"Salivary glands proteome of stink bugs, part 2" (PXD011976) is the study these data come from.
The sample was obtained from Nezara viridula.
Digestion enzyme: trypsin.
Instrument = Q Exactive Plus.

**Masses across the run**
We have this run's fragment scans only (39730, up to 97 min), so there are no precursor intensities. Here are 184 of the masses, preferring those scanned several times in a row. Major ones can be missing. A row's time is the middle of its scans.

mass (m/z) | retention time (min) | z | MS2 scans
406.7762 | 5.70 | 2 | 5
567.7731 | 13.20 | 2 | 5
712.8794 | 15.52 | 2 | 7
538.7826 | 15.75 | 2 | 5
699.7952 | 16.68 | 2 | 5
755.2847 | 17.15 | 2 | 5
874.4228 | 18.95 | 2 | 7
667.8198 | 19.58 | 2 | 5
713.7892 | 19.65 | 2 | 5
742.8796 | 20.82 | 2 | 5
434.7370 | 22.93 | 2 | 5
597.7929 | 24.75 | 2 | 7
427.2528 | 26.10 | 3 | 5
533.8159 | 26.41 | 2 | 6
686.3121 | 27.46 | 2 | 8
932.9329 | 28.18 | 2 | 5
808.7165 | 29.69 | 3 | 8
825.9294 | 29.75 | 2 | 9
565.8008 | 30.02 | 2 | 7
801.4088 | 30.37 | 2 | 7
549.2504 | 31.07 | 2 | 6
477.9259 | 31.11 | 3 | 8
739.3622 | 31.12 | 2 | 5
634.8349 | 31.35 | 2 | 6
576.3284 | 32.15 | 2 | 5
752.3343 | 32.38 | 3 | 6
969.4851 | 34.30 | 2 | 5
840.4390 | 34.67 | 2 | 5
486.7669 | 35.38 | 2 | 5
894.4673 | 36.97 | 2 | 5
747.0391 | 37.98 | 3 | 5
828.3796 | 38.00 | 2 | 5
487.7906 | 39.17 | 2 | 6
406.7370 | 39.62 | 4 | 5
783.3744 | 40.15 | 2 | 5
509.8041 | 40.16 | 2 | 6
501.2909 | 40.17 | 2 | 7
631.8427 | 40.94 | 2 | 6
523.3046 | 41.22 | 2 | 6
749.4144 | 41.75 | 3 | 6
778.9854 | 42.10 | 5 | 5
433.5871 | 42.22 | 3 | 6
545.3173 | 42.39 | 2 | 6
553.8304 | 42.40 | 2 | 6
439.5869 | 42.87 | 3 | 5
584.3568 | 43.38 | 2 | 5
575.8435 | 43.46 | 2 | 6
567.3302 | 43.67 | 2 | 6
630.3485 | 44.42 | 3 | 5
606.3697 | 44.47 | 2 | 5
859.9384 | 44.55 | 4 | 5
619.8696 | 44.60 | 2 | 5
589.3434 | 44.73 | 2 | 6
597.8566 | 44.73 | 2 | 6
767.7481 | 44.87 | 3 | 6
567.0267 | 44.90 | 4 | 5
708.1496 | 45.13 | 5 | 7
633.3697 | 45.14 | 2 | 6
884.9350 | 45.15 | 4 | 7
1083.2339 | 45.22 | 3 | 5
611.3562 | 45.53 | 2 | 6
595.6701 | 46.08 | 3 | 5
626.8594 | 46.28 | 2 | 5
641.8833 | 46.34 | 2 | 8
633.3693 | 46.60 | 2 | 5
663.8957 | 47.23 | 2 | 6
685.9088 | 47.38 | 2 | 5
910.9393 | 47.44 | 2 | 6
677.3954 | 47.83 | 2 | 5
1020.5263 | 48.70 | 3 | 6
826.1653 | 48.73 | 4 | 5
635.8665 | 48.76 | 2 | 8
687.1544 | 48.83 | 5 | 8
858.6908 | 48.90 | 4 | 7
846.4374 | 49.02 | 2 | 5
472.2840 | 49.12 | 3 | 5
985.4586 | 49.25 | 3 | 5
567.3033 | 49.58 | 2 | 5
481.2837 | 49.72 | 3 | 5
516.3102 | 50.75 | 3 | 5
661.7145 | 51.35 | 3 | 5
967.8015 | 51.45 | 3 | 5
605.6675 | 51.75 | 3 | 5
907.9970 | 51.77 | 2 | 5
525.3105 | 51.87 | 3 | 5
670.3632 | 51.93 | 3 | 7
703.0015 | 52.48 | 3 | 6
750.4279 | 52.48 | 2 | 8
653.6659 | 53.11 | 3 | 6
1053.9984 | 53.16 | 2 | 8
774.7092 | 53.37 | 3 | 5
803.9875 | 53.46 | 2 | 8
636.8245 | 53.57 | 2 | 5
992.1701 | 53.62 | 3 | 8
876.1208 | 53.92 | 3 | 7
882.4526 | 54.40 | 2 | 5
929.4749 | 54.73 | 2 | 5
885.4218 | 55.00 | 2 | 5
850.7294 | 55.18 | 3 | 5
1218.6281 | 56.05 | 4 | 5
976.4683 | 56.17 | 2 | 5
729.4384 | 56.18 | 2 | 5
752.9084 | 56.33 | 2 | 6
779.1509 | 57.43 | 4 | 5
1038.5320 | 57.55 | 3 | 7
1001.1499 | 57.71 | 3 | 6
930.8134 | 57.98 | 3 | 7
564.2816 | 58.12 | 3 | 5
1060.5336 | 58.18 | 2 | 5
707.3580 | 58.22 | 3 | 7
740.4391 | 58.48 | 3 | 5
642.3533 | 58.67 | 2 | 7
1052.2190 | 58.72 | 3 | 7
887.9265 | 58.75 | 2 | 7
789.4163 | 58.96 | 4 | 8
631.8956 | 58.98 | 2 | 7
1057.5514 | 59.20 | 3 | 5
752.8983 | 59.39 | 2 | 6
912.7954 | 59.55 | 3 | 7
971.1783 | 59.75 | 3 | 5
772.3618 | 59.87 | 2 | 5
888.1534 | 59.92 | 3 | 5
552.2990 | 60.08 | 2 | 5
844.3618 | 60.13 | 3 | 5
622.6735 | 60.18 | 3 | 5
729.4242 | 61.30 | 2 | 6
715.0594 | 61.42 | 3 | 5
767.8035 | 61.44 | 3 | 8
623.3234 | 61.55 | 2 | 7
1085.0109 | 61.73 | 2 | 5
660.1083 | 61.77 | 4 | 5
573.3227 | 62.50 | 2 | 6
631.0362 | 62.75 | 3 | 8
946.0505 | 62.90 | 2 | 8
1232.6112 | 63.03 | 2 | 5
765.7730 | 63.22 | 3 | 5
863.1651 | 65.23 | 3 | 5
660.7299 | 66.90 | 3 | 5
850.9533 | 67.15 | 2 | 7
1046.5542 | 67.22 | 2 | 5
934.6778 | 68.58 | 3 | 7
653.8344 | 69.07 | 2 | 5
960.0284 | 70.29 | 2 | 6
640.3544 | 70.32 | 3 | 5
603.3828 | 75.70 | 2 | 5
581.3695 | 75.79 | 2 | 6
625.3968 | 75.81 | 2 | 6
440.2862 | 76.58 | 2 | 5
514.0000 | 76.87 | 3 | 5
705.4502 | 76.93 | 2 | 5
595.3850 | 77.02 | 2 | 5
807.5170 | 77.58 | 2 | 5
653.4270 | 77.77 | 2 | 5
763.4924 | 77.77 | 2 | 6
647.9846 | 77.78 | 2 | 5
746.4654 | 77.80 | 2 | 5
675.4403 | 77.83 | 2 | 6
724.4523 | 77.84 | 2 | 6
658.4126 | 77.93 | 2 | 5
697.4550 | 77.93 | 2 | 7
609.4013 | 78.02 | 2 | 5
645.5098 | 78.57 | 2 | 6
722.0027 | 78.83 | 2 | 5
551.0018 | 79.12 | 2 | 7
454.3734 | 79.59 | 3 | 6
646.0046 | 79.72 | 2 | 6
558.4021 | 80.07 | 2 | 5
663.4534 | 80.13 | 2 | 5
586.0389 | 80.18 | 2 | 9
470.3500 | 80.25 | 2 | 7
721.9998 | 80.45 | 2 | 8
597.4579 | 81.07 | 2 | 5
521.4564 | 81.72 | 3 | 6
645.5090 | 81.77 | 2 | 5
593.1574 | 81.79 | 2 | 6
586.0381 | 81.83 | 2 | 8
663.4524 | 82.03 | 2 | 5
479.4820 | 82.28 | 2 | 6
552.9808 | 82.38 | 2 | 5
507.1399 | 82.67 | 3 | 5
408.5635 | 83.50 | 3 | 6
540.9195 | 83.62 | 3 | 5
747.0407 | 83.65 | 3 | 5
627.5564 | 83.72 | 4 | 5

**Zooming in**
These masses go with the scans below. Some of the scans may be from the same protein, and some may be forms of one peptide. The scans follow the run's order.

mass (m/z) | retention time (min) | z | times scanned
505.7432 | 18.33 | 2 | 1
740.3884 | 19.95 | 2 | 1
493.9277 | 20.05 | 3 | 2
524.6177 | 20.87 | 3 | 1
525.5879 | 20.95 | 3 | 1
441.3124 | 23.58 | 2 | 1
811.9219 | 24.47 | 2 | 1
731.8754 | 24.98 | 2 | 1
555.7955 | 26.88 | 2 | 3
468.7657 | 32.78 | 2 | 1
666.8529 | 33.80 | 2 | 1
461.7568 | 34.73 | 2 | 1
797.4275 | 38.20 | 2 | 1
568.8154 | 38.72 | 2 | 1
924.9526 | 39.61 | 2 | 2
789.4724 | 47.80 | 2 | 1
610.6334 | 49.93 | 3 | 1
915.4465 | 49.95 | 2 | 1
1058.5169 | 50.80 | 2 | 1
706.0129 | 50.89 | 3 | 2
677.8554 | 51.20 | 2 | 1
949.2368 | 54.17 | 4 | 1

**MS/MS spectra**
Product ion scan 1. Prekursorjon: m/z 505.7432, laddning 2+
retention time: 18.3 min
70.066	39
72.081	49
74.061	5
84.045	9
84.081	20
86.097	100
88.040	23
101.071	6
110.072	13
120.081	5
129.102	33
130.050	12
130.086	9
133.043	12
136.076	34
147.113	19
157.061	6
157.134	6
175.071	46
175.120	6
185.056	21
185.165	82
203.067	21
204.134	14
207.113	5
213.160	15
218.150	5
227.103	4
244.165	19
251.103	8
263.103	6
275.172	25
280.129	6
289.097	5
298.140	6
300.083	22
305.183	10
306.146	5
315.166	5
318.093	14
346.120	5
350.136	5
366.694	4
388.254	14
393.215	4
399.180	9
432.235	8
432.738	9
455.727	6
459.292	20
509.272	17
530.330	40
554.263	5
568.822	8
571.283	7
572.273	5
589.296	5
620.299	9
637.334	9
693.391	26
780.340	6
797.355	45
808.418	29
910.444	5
Best match: DSDYAAIGAK (high)
Protein: proton-translocating NAD(P)(+) transhydrogenase (NEZAVI_LOCUS11544, A0A9P0HIM6)
Fragment annotation: 84.08 Imm-K-NH3, 86.10 Imm-L/I, 88.04 a1, 129.10 y1-H2O, 130.09 y1-NH3, 136.08 Imm-Y, 147.11 y1, 175.07 a2, 185.06 b2-H2O, 203.07 b2, 218.15 y2, 275.17 y3, 300.08 b3-H2O, 306.15 YAA internal, 318.09 b3, 350.14 DYA internal, 388.25 y4, 459.29 y5, 530.33 y6, 693.39 y7, 808.42 y8
Probably mixed in: VIC(+57.02)QGFTGK (2+), giving 204.13 y2, 213.16 b2, 305.18 y3, 509.27 y5, 637.33 y6, 910.44 y8

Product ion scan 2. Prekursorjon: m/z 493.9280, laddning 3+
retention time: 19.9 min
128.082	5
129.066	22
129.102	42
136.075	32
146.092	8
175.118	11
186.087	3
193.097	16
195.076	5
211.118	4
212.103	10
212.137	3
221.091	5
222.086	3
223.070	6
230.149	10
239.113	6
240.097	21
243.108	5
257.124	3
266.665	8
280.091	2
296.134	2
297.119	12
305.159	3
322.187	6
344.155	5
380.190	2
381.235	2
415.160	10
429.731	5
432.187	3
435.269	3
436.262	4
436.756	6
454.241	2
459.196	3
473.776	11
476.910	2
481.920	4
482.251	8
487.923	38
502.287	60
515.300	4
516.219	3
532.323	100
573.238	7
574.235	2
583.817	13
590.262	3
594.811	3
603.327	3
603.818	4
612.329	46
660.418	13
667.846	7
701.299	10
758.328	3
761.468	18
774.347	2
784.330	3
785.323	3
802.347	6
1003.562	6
Best match: QQGYGGQTKPIFR (high)
Protein: 60S ribosomal protein L44 (NEZAVI_LOCUS14938, A0A9P0HQI6)
Fragment annotation: 136.08 Imm-Y, 175.12 y1, 186.09 QG internal, 193.10 GY-CO internal, 212.14 TK-H2O internal, 221.09 GY internal, 230.15 TK internal, 239.11 b2-H2O, 240.10 b2-NH3, 243.11 GGQ internal, 257.12 b2, 266.67 y4^2, 296.13 b3-H2O, 297.12 b3-NH3, 305.16 y2-NH3, 322.19 y2, 344.16 GGQT internal, 381.24 y6^2, 435.27 y3, 436.26 y7-H2O^2, 436.76 y7-NH3^2, 459.20 b4-H2O, 473.78 y8^2, 487.92 parent-H2O^3, 502.29 y9^2, 515.30 y4-NH3, 516.22 b5-H2O, 532.32 y4, 573.24 b6-H2O, 583.82 y10^2, 603.33 y11-H2O^2, 603.82 y11-NH3^2, 612.33 y11^2, 660.42 y5, 667.85 y12-NH3^2, 701.30 b7-H2O, 761.47 y6, 802.35 b8-H2O, 1003.56 y9

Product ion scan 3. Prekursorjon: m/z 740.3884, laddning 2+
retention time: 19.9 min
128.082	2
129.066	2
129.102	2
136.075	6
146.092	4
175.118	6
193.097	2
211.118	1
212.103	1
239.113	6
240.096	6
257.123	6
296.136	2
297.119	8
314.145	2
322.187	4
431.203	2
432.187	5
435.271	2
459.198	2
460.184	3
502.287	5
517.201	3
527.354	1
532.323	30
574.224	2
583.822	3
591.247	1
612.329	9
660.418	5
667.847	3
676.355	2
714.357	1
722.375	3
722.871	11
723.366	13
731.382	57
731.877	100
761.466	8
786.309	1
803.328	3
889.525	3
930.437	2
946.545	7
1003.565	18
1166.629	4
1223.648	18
The same neutral mass as scan 2, at another charge and at about the same time. Shared peaks include scan 2's y3, y4, y5, y6, y9, y9^2, y10^2 and y11^2.
Best match: QQGYGGQTKPIFR (high)
Protein: 60S ribosomal protein L44 (NEZAVI_LOCUS14938, A0A9P0HQI6)
Fragment annotation: 136.08 Imm-Y, 175.12 y1, 239.11 b2-H2O, 240.10 b2-NH3, 257.12 b2, 296.14 b3-H2O, 297.12 b3-NH3, 314.15 b3, 322.19 y2, 435.27 y3, 459.20 b4-H2O, 460.18 b4-NH3, 502.29 y9^2, 517.20 b5-NH3, 532.32 y4, 574.22 b6-NH3, 583.82 y10^2, 591.25 b6, 612.33 y11^2, 660.42 y5, 667.85 y12-NH3^2, 676.36 y12^2, 731.38 parent-H2O^2, 731.88 parent-NH3^2, 761.47 y6, 803.33 b8-NH3, 889.53 y7, 930.44 b9-H2O, 946.55 y8, 1003.57 y9, 1166.63 y10, 1223.65 y11

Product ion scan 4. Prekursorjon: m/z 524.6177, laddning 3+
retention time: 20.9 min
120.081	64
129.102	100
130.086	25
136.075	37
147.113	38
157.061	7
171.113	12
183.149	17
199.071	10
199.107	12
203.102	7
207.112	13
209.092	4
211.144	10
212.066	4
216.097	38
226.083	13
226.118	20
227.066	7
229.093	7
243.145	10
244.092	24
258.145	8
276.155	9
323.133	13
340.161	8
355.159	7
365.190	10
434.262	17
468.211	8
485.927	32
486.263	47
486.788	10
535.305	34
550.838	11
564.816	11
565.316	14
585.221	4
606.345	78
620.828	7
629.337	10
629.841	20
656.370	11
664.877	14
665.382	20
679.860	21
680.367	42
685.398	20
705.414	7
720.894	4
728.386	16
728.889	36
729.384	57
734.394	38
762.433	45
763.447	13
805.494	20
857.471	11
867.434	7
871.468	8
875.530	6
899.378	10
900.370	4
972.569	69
Best match: NENNKPLGVATSSLK (high)
Protein: proton-translocating NAD(P)(+) transhydrogenase (NEZAVI_LOCUS11544, A0A9P0HIM6)
Fragment annotation: 129.10 y1-H2O, 130.09 y1-NH3, 147.11 y1, 216.10 a2, 226.08 b2-H2O, 227.07 b2-NH3, 244.09 b2, 340.16 b6-H2O^2, 434.26 y4, 486.79 y10^2, 535.31 y5, 550.84 y11^2, 606.35 y6, 656.37 y13-NH3^2, 664.88 y13^2, 665.38 y13^2+i, 705.41 y7, 720.89 y14-NH3^2, 762.43 y8, 867.43 b8, 875.53 y9, 972.57 y10

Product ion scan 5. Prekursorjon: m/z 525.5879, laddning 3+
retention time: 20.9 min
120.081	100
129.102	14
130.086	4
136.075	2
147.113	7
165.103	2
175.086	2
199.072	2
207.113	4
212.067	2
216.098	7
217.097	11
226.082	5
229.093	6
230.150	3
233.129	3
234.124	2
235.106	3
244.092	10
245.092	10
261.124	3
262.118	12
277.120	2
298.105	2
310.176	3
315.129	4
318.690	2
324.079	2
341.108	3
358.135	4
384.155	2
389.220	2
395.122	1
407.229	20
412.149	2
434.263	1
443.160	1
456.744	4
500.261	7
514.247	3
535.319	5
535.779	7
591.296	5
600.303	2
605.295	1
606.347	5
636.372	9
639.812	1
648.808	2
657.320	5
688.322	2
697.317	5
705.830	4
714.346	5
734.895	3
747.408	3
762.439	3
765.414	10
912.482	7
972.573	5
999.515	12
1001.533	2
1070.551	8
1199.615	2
Best match: unassigned
Seems to contain ions of: NENNKPLGVATSSLK (3+), giving 147.11 y1, 244.09 b2, 358.14 b3, 434.26 y4, 606.35 y6, 762.44 y8, 972.57 y10

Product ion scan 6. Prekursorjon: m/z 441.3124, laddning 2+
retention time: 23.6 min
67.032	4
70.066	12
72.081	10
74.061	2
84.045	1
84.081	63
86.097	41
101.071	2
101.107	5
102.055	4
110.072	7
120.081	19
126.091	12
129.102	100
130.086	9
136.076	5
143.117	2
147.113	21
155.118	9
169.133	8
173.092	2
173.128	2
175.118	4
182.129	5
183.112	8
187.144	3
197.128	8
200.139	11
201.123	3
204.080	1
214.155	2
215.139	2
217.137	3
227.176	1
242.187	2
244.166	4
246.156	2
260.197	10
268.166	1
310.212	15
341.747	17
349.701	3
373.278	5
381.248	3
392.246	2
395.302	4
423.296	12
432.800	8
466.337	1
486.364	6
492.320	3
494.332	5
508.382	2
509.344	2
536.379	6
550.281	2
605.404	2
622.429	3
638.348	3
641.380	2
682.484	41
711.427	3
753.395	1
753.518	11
Best match: KAPVLILK (high)
Protein: proton-translocating NAD(P)(+) transhydrogenase (NEZAVI_LOCUS11544, A0A9P0HIM6)
Fragment annotation: 70.07 Imm-P, 72.08 Imm-V, 84.08 Imm-K-NH3, 86.10 Imm-L/I, 101.11 a1, 129.10 y1-H2O, 130.09 y1-NH3, 147.11 y1, 169.13 PV-CO internal, 182.13 b2-H2O, 183.11 b2-NH3, 197.13 PV internal, 200.14 b2, 227.18 LI internal, 242.19 y2-H2O, 260.20 y2, 268.17 APV internal, 310.21 PVL internal, 341.75 y6^2, 373.28 y3, 381.25 APVL internal, 423.30 PVLI internal, 432.80 parent-NH3^2, 486.36 y4, 492.32 b5-NH3, 509.34 b5, 536.38 PVLIL internal, 605.40 b6-NH3, 622.43 b6, 682.48 y6, 753.52 y7

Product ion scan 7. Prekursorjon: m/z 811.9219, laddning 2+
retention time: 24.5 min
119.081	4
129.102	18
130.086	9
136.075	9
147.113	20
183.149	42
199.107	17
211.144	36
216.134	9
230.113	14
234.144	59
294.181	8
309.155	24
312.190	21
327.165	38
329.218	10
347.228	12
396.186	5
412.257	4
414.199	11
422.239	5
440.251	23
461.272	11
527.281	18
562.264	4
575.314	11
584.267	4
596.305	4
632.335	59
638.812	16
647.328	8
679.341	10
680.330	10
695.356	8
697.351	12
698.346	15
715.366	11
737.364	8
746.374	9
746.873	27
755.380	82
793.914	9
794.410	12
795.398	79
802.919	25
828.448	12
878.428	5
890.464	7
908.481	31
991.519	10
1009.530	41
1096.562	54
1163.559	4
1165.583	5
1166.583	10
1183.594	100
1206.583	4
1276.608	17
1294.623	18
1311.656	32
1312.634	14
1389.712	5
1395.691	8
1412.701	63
Best match: LPTQSSTLYGNNISK (high)
Protein: proton-translocating NAD(P)(+) transhydrogenase (NEZAVI_LOCUS11544, A0A9P0HIM6)
Fragment annotation: 129.10 y1-H2O, 130.09 y1-NH3, 136.08 Imm-Y, 147.11 y1, 183.15 a2, 199.11 PT internal, 211.14 b2, 216.13 y2-H2O, 230.11 TQ internal, 234.14 y2, 294.18 b3-H2O, 309.16 PTQ-H2O internal, 312.19 b3, 327.17 PTQ internal, 329.22 y3-H2O, 347.23 y3, 412.26 a4, 414.20 PTQS internal, 422.24 b4-H2O, 440.25 b4, 461.27 y4, 527.28 b5, 575.31 y5, 596.31 b6-H2O, 632.34 y6, 647.33 y12-H2O^2, 697.35 b7-H2O, 715.37 b7, 746.37 y14-H2O^2, 746.87 y14-NH3^2, 755.38 y14^2, 795.40 y7, 802.92 parent-H2O^2, 828.45 b8, 890.46 y8-H2O, 908.48 y8, 1009.53 y9, 1096.56 y10, 1165.58 y11-H2O, 1183.59 y11, 1276.61 b12, 1294.62 y12-NH3, 1311.66 y12, 1389.71 b13, 1412.70 y13

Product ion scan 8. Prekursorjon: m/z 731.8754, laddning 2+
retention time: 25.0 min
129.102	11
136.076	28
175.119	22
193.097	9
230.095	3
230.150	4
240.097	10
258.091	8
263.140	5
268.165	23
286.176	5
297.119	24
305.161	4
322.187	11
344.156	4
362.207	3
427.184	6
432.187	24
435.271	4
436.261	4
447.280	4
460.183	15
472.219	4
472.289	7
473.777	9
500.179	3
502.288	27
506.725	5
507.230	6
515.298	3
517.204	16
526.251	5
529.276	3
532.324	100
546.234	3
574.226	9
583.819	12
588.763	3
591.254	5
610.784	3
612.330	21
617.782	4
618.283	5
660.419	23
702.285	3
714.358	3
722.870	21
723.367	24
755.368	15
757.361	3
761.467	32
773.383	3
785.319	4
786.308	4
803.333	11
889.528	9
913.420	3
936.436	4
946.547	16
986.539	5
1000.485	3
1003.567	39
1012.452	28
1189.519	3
Compared with scan 2, this peptide measures about 17.03 Da lighter. Recurring here: that scan's y4, y5, y6, y8^2, y9, y9^2, y10^2 and y11^2. Shifted by that mass: that scan's b2 to 240.10.
Best match: (-17.03)-QQGYGGQTKPIFR (high)
Protein: 60S ribosomal protein L44 (NEZAVI_LOCUS14938, A0A9P0HQI6)
Fragment annotation: 136.08 Imm-Y, 175.12 y1, 230.15 TK internal, 240.10 b2, 297.12 b3, 305.16 y2-NH3, 322.19 y2, 344.16 GGQT internal, 432.19 a4, 435.27 y3, 436.26 y7-H2O^2, 460.18 b4, 473.78 y8^2, 500.18 b5-NH3, 502.29 y9^2, 515.30 y4-NH3, 517.20 b5, 532.32 y4, 546.23 a6, 574.23 b6, 583.82 y10^2, 612.33 y11^2, 660.42 y5, 702.29 b7, 722.87 parent-H2O^2, 723.37 parent-NH3^2, 761.47 y6, 785.32 b8-H2O, 786.31 b8-NH3, 803.33 b8, 889.53 y7, 913.42 b9-H2O, 946.55 y8, 986.54 y9-NH3, 1003.57 y9

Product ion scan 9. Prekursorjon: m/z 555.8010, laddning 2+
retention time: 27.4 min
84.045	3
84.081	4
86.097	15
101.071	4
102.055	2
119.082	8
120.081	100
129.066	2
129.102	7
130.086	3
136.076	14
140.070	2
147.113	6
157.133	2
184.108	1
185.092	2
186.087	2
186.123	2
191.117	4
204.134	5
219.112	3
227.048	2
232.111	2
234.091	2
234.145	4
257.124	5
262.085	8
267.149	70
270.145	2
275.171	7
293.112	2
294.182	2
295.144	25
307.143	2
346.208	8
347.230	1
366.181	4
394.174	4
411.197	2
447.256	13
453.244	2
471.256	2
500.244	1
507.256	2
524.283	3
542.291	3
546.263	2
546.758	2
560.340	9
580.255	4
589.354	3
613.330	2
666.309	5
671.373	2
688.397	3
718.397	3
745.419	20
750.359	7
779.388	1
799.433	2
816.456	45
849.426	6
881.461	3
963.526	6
Best match: FFAGQITAAGK (high)
Protein: proton-translocating NAD(P)(+) transhydrogenase (NEZAVI_LOCUS11544, A0A9P0HIM6)
Fragment annotation: 84.05 Imm-Q-NH3, 84.08 Imm-K-NH3, 86.10 Imm-L/I, 101.07 Imm-Q, 120.08 Imm-F, 129.07 AG internal, 129.10 y1-H2O, 130.09 y1-NH3, 147.11 y1, 186.09 GQ internal, 186.12 y2-H2O, 191.12 FA-CO internal, 204.13 y2, 219.11 FA internal, 257.12 AGQ internal, 267.15 a2, 275.17 y3, 295.14 b2, 346.21 y4, 366.18 b3, 447.26 y5, 560.34 y6, 671.37 y7-NH3, 688.40 y7, 745.42 y8, 799.43 y9-NH3, 816.46 y9, 963.53 y10
Probably mixed in: TC(+57.02)VGIWSC(+57.02)K (2+), giving 262.09 b2, 307.14 y2, 394.17 y3, 580.26 y4, 750.36 y6, 849.43 y7

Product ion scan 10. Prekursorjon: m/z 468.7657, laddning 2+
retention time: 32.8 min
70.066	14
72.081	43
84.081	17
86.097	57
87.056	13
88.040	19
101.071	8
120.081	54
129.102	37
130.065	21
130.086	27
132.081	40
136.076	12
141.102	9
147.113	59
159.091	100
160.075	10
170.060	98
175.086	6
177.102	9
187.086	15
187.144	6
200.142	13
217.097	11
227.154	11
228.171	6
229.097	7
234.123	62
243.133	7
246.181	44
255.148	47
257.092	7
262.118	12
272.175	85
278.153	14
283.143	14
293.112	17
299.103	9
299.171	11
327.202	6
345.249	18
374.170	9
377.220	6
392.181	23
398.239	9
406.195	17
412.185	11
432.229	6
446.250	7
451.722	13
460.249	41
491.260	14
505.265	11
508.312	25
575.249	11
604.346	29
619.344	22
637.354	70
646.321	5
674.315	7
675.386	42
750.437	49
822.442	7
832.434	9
Best match: WIEYVVK (fairly high)
Protein: Peptidase S1 domain-containing protein (NEZAVI_LOCUS9479, A0A9P0HD76)
Fragment annotation: 72.08 Imm-V, 84.08 Imm-K-NH3, 86.10 Imm-L/I, 129.10 y1-H2O, 130.09 y1-NH3, 136.08 Imm-Y, 147.11 y1, 159.09 Imm-W, 228.17 y2-H2O, 243.13 IE internal, 246.18 y2, 272.18 a2, 293.11 EY internal, 345.25 y3, 374.17 EYV-H2O internal, 392.18 EYV internal, 406.20 IEY internal, 460.25 parent-NH3^2, 505.27 IEYV internal, 508.31 y4, 619.34 y5-H2O, 637.35 y5, 750.44 y6

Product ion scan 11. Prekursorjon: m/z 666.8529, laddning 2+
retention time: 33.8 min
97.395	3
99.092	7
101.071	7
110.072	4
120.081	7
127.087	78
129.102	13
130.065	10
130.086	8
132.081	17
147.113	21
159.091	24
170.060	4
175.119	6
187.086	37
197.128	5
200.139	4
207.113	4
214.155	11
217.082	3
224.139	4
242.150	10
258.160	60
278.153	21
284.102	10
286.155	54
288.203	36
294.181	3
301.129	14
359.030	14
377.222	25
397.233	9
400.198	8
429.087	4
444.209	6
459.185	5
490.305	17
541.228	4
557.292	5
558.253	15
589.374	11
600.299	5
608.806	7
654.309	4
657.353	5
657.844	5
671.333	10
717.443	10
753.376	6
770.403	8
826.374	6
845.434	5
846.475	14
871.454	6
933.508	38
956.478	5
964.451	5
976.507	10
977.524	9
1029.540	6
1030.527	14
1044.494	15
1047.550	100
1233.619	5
Best match: VWNSEQVIVMK (high)
Protein: proton-translocating NAD(P)(+) transhydrogenase (NEZAVI_LOCUS11544, A0A9P0HIM6)
Fragment annotation: 101.07 Imm-Q, 129.10 y1-H2O, 130.09 y1-NH3, 147.11 y1, 159.09 Imm-W, 217.08 SE internal, 258.16 a2, 278.15 y2, 286.16 b2, 301.13 WN internal, 377.22 y3, 400.20 b3, 444.21 SEQV internal, 459.19 NSEQ internal, 490.31 y4, 589.37 y5, 608.81 y10-NH3^2, 657.84 parent-H2O^2, 826.37 b7-NH3, 846.48 y7, 933.51 y8, 956.48 b8, 1029.54 y9-H2O, 1030.53 y9-NH3, 1047.55 y9, 1233.62 y10

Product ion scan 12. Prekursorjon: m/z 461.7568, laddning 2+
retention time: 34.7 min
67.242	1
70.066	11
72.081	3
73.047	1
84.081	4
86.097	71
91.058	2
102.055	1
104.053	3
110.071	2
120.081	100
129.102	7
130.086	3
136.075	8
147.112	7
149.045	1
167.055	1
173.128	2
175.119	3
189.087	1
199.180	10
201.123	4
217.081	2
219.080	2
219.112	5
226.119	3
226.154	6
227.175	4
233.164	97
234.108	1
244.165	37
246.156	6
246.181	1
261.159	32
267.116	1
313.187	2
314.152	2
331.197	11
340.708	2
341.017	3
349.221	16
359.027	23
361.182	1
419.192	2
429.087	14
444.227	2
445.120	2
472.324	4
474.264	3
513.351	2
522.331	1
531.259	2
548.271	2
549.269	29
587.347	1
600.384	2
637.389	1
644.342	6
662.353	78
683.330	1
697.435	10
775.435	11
Best match: FLLSMSPK (high)
Protein: proton-translocating NAD(P)(+) transhydrogenase (NEZAVI_LOCUS11544, A0A9P0HIM6)
Fragment annotation: 70.07 Imm-P, 84.08 Imm-K-NH3, 86.10 Imm-L/I, 104.05 Imm-M, 120.08 Imm-F, 129.10 y1-H2O, 130.09 y1-NH3, 147.11 y1, 173.13 LS-CO internal, 199.18 LL-CO internal, 201.12 LS internal, 219.08 SM internal, 226.15 y2-H2O, 227.18 LL internal, 233.16 a2, 244.17 y2, 261.16 b2, 313.19 y3-H2O, 331.20 y3, 419.19 LSMS internal, 444.23 y4-H2O, 531.26 y5-H2O, 549.27 y5, 644.34 y6-H2O, 662.35 y6, 775.44 y7

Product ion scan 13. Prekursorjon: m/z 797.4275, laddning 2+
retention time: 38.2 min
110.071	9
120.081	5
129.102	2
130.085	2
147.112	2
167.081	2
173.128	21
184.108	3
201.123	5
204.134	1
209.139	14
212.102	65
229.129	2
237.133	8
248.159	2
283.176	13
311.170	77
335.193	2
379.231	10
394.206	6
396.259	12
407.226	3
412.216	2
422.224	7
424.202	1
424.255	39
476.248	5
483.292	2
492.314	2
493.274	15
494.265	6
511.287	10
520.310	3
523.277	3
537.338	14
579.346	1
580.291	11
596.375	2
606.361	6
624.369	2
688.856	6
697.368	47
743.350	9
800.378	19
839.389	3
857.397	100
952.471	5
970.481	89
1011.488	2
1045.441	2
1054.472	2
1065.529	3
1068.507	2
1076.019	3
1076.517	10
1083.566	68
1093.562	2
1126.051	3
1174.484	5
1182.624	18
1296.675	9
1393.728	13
Best match: SLPNVILGGYGTSSTK (high)
Protein: proton-translocating NAD(P)(+) transhydrogenase (NEZAVI_LOCUS11544, A0A9P0HIM6)
Fragment annotation: 129.10 y1-H2O, 130.09 y1-NH3, 147.11 y1, 173.13 a2, 184.11 PN-CO internal, 201.12 b2, 212.10 PN internal, 248.16 y2, 311.17 PNV internal, 335.19 y3, 394.21 b4-H2O, 412.22 b4, 422.22 y4, 424.26 LPNV internal, 483.29 a5, 493.27 b5-H2O, 511.29 b5, 537.34 PNVIL internal, 580.29 y6, 596.38 a6, 606.36 b6-H2O, 624.37 b6, 688.86 y14-NH3^2, 697.37 y14^2, 743.35 y7, 800.38 y8, 839.39 y9-H2O, 857.40 y9, 952.47 y10-H2O, 970.48 y10, 1083.57 y11, 1182.62 y12, 1296.68 y13, 1393.73 y14

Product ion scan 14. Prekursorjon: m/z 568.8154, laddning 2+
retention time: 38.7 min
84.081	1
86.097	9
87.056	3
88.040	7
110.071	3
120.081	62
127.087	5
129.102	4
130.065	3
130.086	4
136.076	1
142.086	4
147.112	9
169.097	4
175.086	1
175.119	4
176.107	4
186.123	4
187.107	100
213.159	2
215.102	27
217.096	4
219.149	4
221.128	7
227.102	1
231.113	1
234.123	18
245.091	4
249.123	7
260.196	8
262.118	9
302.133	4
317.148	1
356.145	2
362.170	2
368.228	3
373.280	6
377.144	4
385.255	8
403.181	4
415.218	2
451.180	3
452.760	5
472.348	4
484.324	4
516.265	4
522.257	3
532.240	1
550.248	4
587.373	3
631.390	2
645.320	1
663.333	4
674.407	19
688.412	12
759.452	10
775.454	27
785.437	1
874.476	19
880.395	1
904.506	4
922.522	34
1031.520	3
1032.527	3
Best match: DVFTSDVILK (high)
Protein: proton-translocating NAD(P)(+) transhydrogenase (NEZAVI_LOCUS11544, A0A9P0HIM6)
Fragment annotation: 84.08 Imm-K-NH3, 86.10 Imm-L/I, 88.04 a1, 120.08 Imm-F, 129.10 y1-H2O, 130.09 y1-NH3, 147.11 y1, 187.11 a2, 213.16 VI internal, 215.10 b2, 221.13 FT-CO internal, 231.11 FT-H2O internal, 249.12 FT internal, 260.20 y2, 302.13 SDV internal, 362.17 b3, 373.28 y3, 403.18 TSDV internal, 415.22 SDVI internal, 451.18 FTSD internal, 452.76 y8-H2O^2, 472.35 y4, 522.26 a5, 532.24 b5-H2O, 550.25 b5, 587.37 y5, 674.41 y6, 775.45 y7, 904.51 y8-H2O, 922.52 y8
Probably mixed in: NFDAGFVPLR (2+), giving 175.12 y1, 262.12 b2, 377.14 b3, 385.26 y3, 484.32 y4, 631.39 y5, 688.41 y6, 759.45 y7, 874.48 y8

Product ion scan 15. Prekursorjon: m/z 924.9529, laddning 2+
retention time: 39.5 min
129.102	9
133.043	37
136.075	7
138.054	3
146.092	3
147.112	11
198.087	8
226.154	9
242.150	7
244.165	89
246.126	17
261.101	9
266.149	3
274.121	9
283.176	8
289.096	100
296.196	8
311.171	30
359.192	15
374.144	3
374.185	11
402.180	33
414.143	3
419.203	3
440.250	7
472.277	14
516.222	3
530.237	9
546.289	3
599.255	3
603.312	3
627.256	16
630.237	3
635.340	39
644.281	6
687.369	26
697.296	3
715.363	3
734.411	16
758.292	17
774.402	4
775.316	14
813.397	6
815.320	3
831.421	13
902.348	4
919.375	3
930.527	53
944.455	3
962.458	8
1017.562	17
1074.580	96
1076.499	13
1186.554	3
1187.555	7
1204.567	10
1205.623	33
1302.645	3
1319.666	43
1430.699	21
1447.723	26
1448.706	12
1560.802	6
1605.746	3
Best match: GAC(+57.02)IQNMGSPVVYLDPK (high)
Protein: Peptidase S1 domain-containing protein (NEZAVI_LOCUS9479, A0A9P0HD76)
Fragment annotation: 129.10 y1-H2O, 133.04 Imm-C(cam), 136.08 Imm-Y, 147.11 y1, 226.15 y2-H2O, 242.15 IQ internal, 244.17 y2, 246.13 C(+57.02)I-CO internal, 261.10 a3, 274.12 C(+57.02)I internal, 289.10 b3, 296.20 PVV internal, 359.19 y3, 374.19 a4, 402.18 b4, 472.28 y4, 516.22 C(+57.02)IQN internal, 530.24 b5, 603.31 y11^2, 627.26 b6-NH3, 635.34 y5, 644.28 b6, 687.37 PVVYLD internal, 715.36 y13-H2O^2, 734.41 y6, 758.29 b7-NH3, 775.32 b7, 815.32 b8-NH3, 902.35 b9-NH3, 919.38 b9, 930.53 y8, 1017.56 y9, 1074.58 y10, 1205.62 y11, 1302.65 y12-NH3, 1319.67 y12, 1430.70 y13-NH3, 1447.72 y13, 1560.80 y14, 1605.75 b15

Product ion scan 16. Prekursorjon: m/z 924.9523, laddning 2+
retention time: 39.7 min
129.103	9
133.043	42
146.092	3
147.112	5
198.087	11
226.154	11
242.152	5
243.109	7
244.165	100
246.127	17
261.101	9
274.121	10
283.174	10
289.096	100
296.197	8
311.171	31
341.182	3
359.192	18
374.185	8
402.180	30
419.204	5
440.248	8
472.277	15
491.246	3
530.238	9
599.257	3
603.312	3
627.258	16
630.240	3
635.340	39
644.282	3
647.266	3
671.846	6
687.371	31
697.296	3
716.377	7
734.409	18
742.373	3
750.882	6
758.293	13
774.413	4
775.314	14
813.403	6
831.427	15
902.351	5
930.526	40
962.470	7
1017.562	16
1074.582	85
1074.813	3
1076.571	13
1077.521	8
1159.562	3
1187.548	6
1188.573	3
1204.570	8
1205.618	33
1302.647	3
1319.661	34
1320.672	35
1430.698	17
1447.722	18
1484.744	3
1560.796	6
The same precursor as scan 15 and at about the same time. Recurring here: that scan's y8, y9, y10, y11, y11^2, y12, y13 and y14.
Best match: GAC(+57.02)IQNMGSPVVYLDPK (high)
Protein: Peptidase S1 domain-containing protein (NEZAVI_LOCUS9479, A0A9P0HD76)
Fragment annotation: 129.10 y1-H2O, 133.04 Imm-C(cam), 147.11 y1, 226.15 y2-H2O, 242.15 IQ internal, 243.11 QN internal, 244.17 y2, 246.13 C(+57.02)I-CO internal, 261.10 a3, 274.12 C(+57.02)I internal, 289.10 b3, 296.20 PVV internal, 341.18 y3-H2O, 359.19 y3, 374.19 a4, 402.18 b4, 472.28 y4, 491.25 VYLD internal, 530.24 b5, 603.31 y11^2, 627.26 b6-NH3, 635.34 y5, 644.28 b6, 687.37 PVVYLD internal, 734.41 y6, 758.29 b7-NH3, 775.31 b7, 902.35 b9-NH3, 930.53 y8, 1017.56 y9, 1074.58 y10, 1205.62 y11, 1302.65 y12-NH3, 1319.66 y12, 1320.67 y12+i, 1430.70 y13-NH3, 1447.72 y13, 1560.80 y14

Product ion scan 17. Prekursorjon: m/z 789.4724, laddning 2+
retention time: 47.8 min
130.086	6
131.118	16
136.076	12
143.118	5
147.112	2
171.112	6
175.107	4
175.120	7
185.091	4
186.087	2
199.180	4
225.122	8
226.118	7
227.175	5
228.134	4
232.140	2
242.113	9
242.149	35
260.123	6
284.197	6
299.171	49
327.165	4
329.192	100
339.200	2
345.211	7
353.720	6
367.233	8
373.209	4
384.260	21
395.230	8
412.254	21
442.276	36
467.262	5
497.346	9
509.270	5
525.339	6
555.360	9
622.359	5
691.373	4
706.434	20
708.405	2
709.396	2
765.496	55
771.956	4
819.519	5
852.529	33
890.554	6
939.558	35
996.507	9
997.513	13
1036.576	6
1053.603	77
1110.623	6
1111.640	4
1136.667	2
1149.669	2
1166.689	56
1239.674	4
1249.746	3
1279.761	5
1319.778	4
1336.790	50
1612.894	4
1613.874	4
Best match: LQGLLNSSPLLLPGR (high)
Protein: proton-translocating NAD(P)(+) transhydrogenase (NEZAVI_LOCUS11544, A0A9P0HIM6)
Fragment annotation: 143.12 GL-CO internal, 171.11 GL internal, 175.12 y1, 185.09 SP internal, 186.09 QG internal, 199.18 LL-CO internal, 225.12 b2-NH3, 227.18 LL internal, 228.13 LN internal, 232.14 y2, 242.15 b2, 284.20 GLL internal, 299.17 b3, 329.19 y3, 384.26 a4, 395.23 b4-NH3, 412.25 b4, 442.28 y4, 497.35 a5, 525.34 b5, 555.36 y5, 622.36 b6-NH3, 708.41 b7-H2O, 765.50 y7, 852.53 y8, 939.56 y9, 1036.58 y10-NH3, 1053.60 y10, 1136.67 b11, 1149.67 y11-NH3, 1166.69 y11, 1249.75 b12, 1279.76 y12, 1336.79 y13
Probably mixed in: TTGIVLDSGDGVSHTVPIYEGYALPHAILR (4+), giving 260.12 b3, 373.21 b4, 706.43 y6, 819.52 y7, 890.55 y8, 1239.67 y11

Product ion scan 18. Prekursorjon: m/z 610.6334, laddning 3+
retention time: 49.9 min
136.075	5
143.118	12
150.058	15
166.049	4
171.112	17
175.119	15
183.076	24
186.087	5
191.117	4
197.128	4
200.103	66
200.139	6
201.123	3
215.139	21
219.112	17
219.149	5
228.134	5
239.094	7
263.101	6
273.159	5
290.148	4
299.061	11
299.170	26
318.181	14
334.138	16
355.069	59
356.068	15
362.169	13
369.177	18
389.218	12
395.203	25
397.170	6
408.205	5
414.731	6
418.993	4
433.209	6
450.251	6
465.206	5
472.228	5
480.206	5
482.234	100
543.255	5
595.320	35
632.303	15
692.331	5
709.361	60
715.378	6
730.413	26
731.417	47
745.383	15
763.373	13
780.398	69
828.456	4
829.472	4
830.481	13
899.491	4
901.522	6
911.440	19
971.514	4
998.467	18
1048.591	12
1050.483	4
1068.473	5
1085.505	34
Best match: AQVFDALSSMANISGYR (high)
Protein: proton-translocating NAD(P)(+) transhydrogenase (NEZAVI_LOCUS11544, A0A9P0HIM6)
Fragment annotation: 136.08 Imm-Y, 175.12 y1, 183.08 b2-NH3, 186.09 AN internal, 200.10 b2, 200.14 QV-CO internal, 201.12 LS internal, 228.13 QV internal, 263.10 FD internal, 299.17 b3, 334.14 FDA internal, 362.17 VFD internal, 395.20 y3, 433.21 VFDA internal, 465.21 y4-NH3, 482.23 y4, 543.26 y10^2, 595.32 y5, 632.30 b6, 692.33 y6-NH3, 709.36 y6, 745.38 b7, 763.37 y7-NH3, 780.40 y7, 911.44 y8, 998.47 y9, 1050.48 b10, 1068.47 y10-NH3, 1085.51 y10

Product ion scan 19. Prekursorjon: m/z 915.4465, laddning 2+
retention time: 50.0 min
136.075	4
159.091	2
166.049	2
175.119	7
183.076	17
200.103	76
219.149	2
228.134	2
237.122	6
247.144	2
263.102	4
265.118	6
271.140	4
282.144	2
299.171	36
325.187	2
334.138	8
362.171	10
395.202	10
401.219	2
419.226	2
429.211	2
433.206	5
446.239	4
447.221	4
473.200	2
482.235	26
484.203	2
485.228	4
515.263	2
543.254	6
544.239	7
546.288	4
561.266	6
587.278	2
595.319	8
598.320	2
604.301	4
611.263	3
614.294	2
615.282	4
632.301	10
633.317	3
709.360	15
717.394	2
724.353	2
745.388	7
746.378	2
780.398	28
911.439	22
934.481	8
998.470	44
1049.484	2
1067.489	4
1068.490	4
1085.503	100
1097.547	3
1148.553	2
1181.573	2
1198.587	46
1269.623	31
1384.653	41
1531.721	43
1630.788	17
Same neutral mass as scan 18, in a different charge state and at about the same time. The peaks in common include scan 18's y4, y5, y6, y7, y8, y9, y10 and y10^2.
Best match: AQVFDALSSMANISGYR (high)
Protein: proton-translocating NAD(P)(+) transhydrogenase (NEZAVI_LOCUS11544, A0A9P0HIM6)
Fragment annotation: 136.08 Imm-Y, 175.12 y1, 183.08 b2-NH3, 200.10 b2, 219.15 VF-CO internal, 228.13 QV internal, 247.14 VF internal, 263.10 FD internal, 282.14 b3-NH3, 299.17 b3, 334.14 FDA internal, 362.17 VFD internal, 395.20 y3, 429.21 b4-NH3, 433.21 VFDA internal, 446.24 b4, 447.22 y8-H2O^2, 482.24 y4, 543.25 y10^2, 544.24 b5-NH3, 561.27 b5, 595.32 y5, 614.29 b6-H2O, 615.28 b6-NH3, 632.30 b6, 709.36 y6, 717.39 a7, 745.39 b7, 780.40 y7, 911.44 y8, 998.47 y9, 1067.49 y10-H2O, 1068.49 y10-H2O+i, 1085.50 y10, 1198.59 y11, 1269.62 y12, 1384.65 y13, 1531.72 y14, 1630.79 y15

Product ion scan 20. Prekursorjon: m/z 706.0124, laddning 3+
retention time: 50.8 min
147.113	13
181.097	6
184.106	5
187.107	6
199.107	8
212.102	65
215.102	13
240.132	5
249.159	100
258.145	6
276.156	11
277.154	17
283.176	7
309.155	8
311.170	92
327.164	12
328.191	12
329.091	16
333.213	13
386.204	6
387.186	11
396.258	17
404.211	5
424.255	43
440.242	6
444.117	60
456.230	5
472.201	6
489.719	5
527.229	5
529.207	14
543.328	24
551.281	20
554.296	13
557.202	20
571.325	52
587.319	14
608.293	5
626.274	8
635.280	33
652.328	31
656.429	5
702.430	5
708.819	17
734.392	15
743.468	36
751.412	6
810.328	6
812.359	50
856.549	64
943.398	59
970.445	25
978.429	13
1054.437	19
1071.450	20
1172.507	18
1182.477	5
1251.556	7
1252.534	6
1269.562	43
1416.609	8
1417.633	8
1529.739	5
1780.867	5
Best match: YIPNVLFPTQMC(+57.02)TFQEK (high)
Protein: Peptidase S1 domain-containing protein (NEZAVI_LOCUS9479, A0A9P0HD76)
Fragment annotation: 147.11 y1, 181.10 PT-H2O internal, 184.11 PN-CO internal, 199.11 PT internal, 212.10 PN internal, 249.16 a2, 258.15 y2-H2O, 276.16 y2, 277.15 b2, 309.16 PTQ-H2O internal, 311.17 PNV internal, 327.16 PTQ internal, 386.20 y3-H2O, 387.19 y3-NH3, 404.21 y3, 424.26 IPNV internal, 472.20 y7^2, 527.23 y8-H2O^2, 551.28 y4, 571.33 PNVLF internal, 587.32 b5, 626.27 y10-H2O^2, 635.28 y10^2, 652.33 y5, 708.82 y11^2, 812.36 y6, 943.40 y7, 1054.44 y8-NH3, 1071.45 y8, 1172.51 y9, 1251.56 y10-H2O, 1252.53 y10-NH3, 1269.56 y10, 1416.61 y11, 1529.74 y12

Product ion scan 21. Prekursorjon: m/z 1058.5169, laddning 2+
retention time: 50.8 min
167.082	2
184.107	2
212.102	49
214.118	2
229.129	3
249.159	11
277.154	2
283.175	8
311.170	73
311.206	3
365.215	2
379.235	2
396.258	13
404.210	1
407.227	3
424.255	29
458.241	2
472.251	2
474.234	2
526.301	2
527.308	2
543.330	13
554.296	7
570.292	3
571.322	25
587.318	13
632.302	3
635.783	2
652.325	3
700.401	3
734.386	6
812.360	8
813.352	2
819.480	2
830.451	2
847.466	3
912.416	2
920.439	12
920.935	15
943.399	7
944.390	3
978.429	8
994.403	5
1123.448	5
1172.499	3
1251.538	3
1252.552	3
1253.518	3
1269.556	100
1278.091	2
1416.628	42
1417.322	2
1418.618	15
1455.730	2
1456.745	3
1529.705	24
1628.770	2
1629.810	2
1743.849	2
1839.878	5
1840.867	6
The same neutral mass as scan 20, in a different charge state and at about the same time. Shared peaks include that scan's b5, y3, y5, y6, y7, y9, y10 and y11.
Best match: YIPNVLFPTQMC(+57.02)TFQEK (high)
Protein: Peptidase S1 domain-containing protein (NEZAVI_LOCUS9479, A0A9P0HD76)
Fragment annotation: 184.11 PN-CO internal, 212.10 PN internal, 214.12 NV internal, 249.16 a2, 277.15 b2, 311.17 PNV internal, 404.21 y3, 424.26 IPNV internal, 474.23 FPTQ internal, 570.29 b5-NH3, 571.32 PNVLF internal, 587.32 b5, 652.33 y5, 700.40 b6, 812.36 y6, 830.45 b7-NH3, 847.47 b7, 920.44 y15^2, 920.94 y15^2+i, 943.40 y7, 1172.50 y9, 1251.54 y10-H2O, 1252.55 y10-H2O+i, 1269.56 y10, 1416.63 y11, 1529.71 y12, 1628.77 y13, 1839.88 y15, 1840.87 b15

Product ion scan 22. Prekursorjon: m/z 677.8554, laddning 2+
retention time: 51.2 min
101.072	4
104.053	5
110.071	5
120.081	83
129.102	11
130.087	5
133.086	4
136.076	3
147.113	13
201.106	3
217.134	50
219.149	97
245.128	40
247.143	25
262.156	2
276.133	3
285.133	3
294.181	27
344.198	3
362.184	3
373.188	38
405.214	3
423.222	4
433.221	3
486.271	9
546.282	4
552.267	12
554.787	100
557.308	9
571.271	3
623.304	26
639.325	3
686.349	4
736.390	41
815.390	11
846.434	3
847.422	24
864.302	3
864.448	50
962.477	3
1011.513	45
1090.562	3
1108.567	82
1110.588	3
Best match: FVPFQLAEEFK (high)
Protein: NAD(P)H-hydrate epimerase (NEZAVI_LOCUS12606, A0A9P0MTP2)
Fragment annotation: 101.07 Imm-Q, 120.08 Imm-F, 129.10 y1-H2O, 130.09 y1-NH3, 147.11 y1, 217.13 PF-CO internal, 219.15 a2, 245.13 PF internal, 247.14 b2, 276.13 FQ internal, 294.18 y2, 344.20 b3, 373.19 PFQ internal, 405.21 y3-H2O, 423.22 y3, 486.27 PFQL internal, 552.27 y4, 554.79 y9^2, 557.31 PFQLA internal, 623.30 y5, 686.35 PFQLAE internal, 736.39 y6, 846.43 y7-H2O, 847.42 y7-NH3, 864.45 y7, 1011.51 y8, 1090.56 y9-H2O, 1108.57 y9

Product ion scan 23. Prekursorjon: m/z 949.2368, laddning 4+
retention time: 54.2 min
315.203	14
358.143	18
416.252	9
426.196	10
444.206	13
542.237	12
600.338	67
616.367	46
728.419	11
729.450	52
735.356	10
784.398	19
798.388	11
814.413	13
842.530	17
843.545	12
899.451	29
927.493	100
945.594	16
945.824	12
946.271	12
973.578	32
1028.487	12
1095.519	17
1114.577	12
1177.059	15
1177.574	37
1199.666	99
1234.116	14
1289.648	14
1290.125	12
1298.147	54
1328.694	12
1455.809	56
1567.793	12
Best match: KPIC(+57.02)SIDIPSGWNVETGKPTDGIEPEMLISLTAPK (fairly high)
Protein: NAD(P)H-hydrate epimerase (NEZAVI_LOCUS12606, A0A9P0MTP2)
Fragment annotation: 315.20 y3, 358.14 PEM internal, 416.25 y4, 444.21 NVET internal, 542.24 PSGWN internal, 600.34 y11^2, 616.37 y6, 729.45 y7, 784.40 b14^2, 814.41 b7, 842.53 y8, 899.45 b16^2, 927.49 b8, 973.58 y9, 1177.06 b22^2, 1199.67 y11, 1289.65 b24-NH3^2, 1298.15 b24^2, 1328.69 y12, 1567.79 b14

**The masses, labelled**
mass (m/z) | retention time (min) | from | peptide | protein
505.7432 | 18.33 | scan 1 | DSDYAAIGAK | proton-translocating NAD(P)(+) transhydrogenase (A0A9P0HIM6)
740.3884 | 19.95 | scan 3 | QQGYGGQTKPIFR | 60S ribosomal protein L44 (A0A9P0HQI6)
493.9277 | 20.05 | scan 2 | QQGYGGQTKPIFR | 60S ribosomal protein L44 (A0A9P0HQI6)
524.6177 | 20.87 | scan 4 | NENNKPLGVATSSLK | proton-translocating NAD(P)(+) transhydrogenase (A0A9P0HIM6)
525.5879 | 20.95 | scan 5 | not assigned | -
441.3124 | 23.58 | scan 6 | KAPVLILK | proton-translocating NAD(P)(+) transhydrogenase (A0A9P0HIM6)
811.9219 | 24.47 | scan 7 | LPTQSSTLYGNNISK | proton-translocating NAD(P)(+) transhydrogenase (A0A9P0HIM6)
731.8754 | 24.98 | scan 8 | (-17.03)-QQGYGGQTKPIFR | 60S ribosomal protein L44 (A0A9P0HQI6)
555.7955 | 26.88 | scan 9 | FFAGQITAAGK | proton-translocating NAD(P)(+) transhydrogenase (A0A9P0HIM6)
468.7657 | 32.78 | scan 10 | WIEYVVK | Peptidase S1 domain-containing protein (A0A9P0HD76)
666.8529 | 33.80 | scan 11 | VWNSEQVIVMK | proton-translocating NAD(P)(+) transhydrogenase (A0A9P0HIM6)
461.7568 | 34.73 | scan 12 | FLLSMSPK | proton-translocating NAD(P)(+) transhydrogenase (A0A9P0HIM6)
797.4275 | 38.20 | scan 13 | SLPNVILGGYGTSSTK | proton-translocating NAD(P)(+) transhydrogenase (A0A9P0HIM6)
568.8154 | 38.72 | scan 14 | DVFTSDVILK | proton-translocating NAD(P)(+) transhydrogenase (A0A9P0HIM6)
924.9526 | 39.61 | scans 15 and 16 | GAC(+57.02)IQNMGSPVVYLDPK | Peptidase S1 domain-containing protein (A0A9P0HD76)
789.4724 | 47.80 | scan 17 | LQGLLNSSPLLLPGR | proton-translocating NAD(P)(+) transhydrogenase (A0A9P0HIM6)
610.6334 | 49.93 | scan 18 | AQVFDALSSMANISGYR | proton-translocating NAD(P)(+) transhydrogenase (A0A9P0HIM6)
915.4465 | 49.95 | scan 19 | AQVFDALSSMANISGYR | proton-translocating NAD(P)(+) transhydrogenase (A0A9P0HIM6)
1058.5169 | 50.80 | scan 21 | YIPNVLFPTQMC(+57.02)TFQEK | Peptidase S1 domain-containing protein (A0A9P0HD76)
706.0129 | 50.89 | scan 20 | YIPNVLFPTQMC(+57.02)TFQEK | Peptidase S1 domain-containing protein (A0A9P0HD76)
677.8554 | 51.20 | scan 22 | FVPFQLAEEFK | NAD(P)H-hydrate epimerase (A0A9P0MTP2)
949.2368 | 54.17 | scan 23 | KPIC(+57.02)SIDIPSGWNVETGKPTDGIEPEMLISLTAPK | NAD(P)H-hydrate epimerase (A0A9P0MTP2)

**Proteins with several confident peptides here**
- Scans 1, 4, 6, 7, 9, 11, 12, 13, 14, 17, 18 and 19: 11 peptides of proton-translocating NAD(P)(+) transhydrogenase (NEZAVI_LOCUS11544, A0A9P0HIM6). These scans cover residues 29-43, 88-97, 103-112, 165-181, 193-203, 289-296, 345-367, 715-729, 835-850 and 949-959 of its 1007 residues.
- Scans 10, 15, 16, 20 and 21: 3 peptides of Peptidase S1 domain-containing protein (NEZAVI_LOCUS9479, A0A9P0HD76). These scans cover residues 192-225 and 259-265 of its 272 residues.
- Scans 22 and 23: 2 peptides of NAD(P)H-hydrate epimerase (NEZAVI_LOCUS12606, A0A9P0MTP2). These scans cover residues 170-204 and 221-231 of its 257 residues.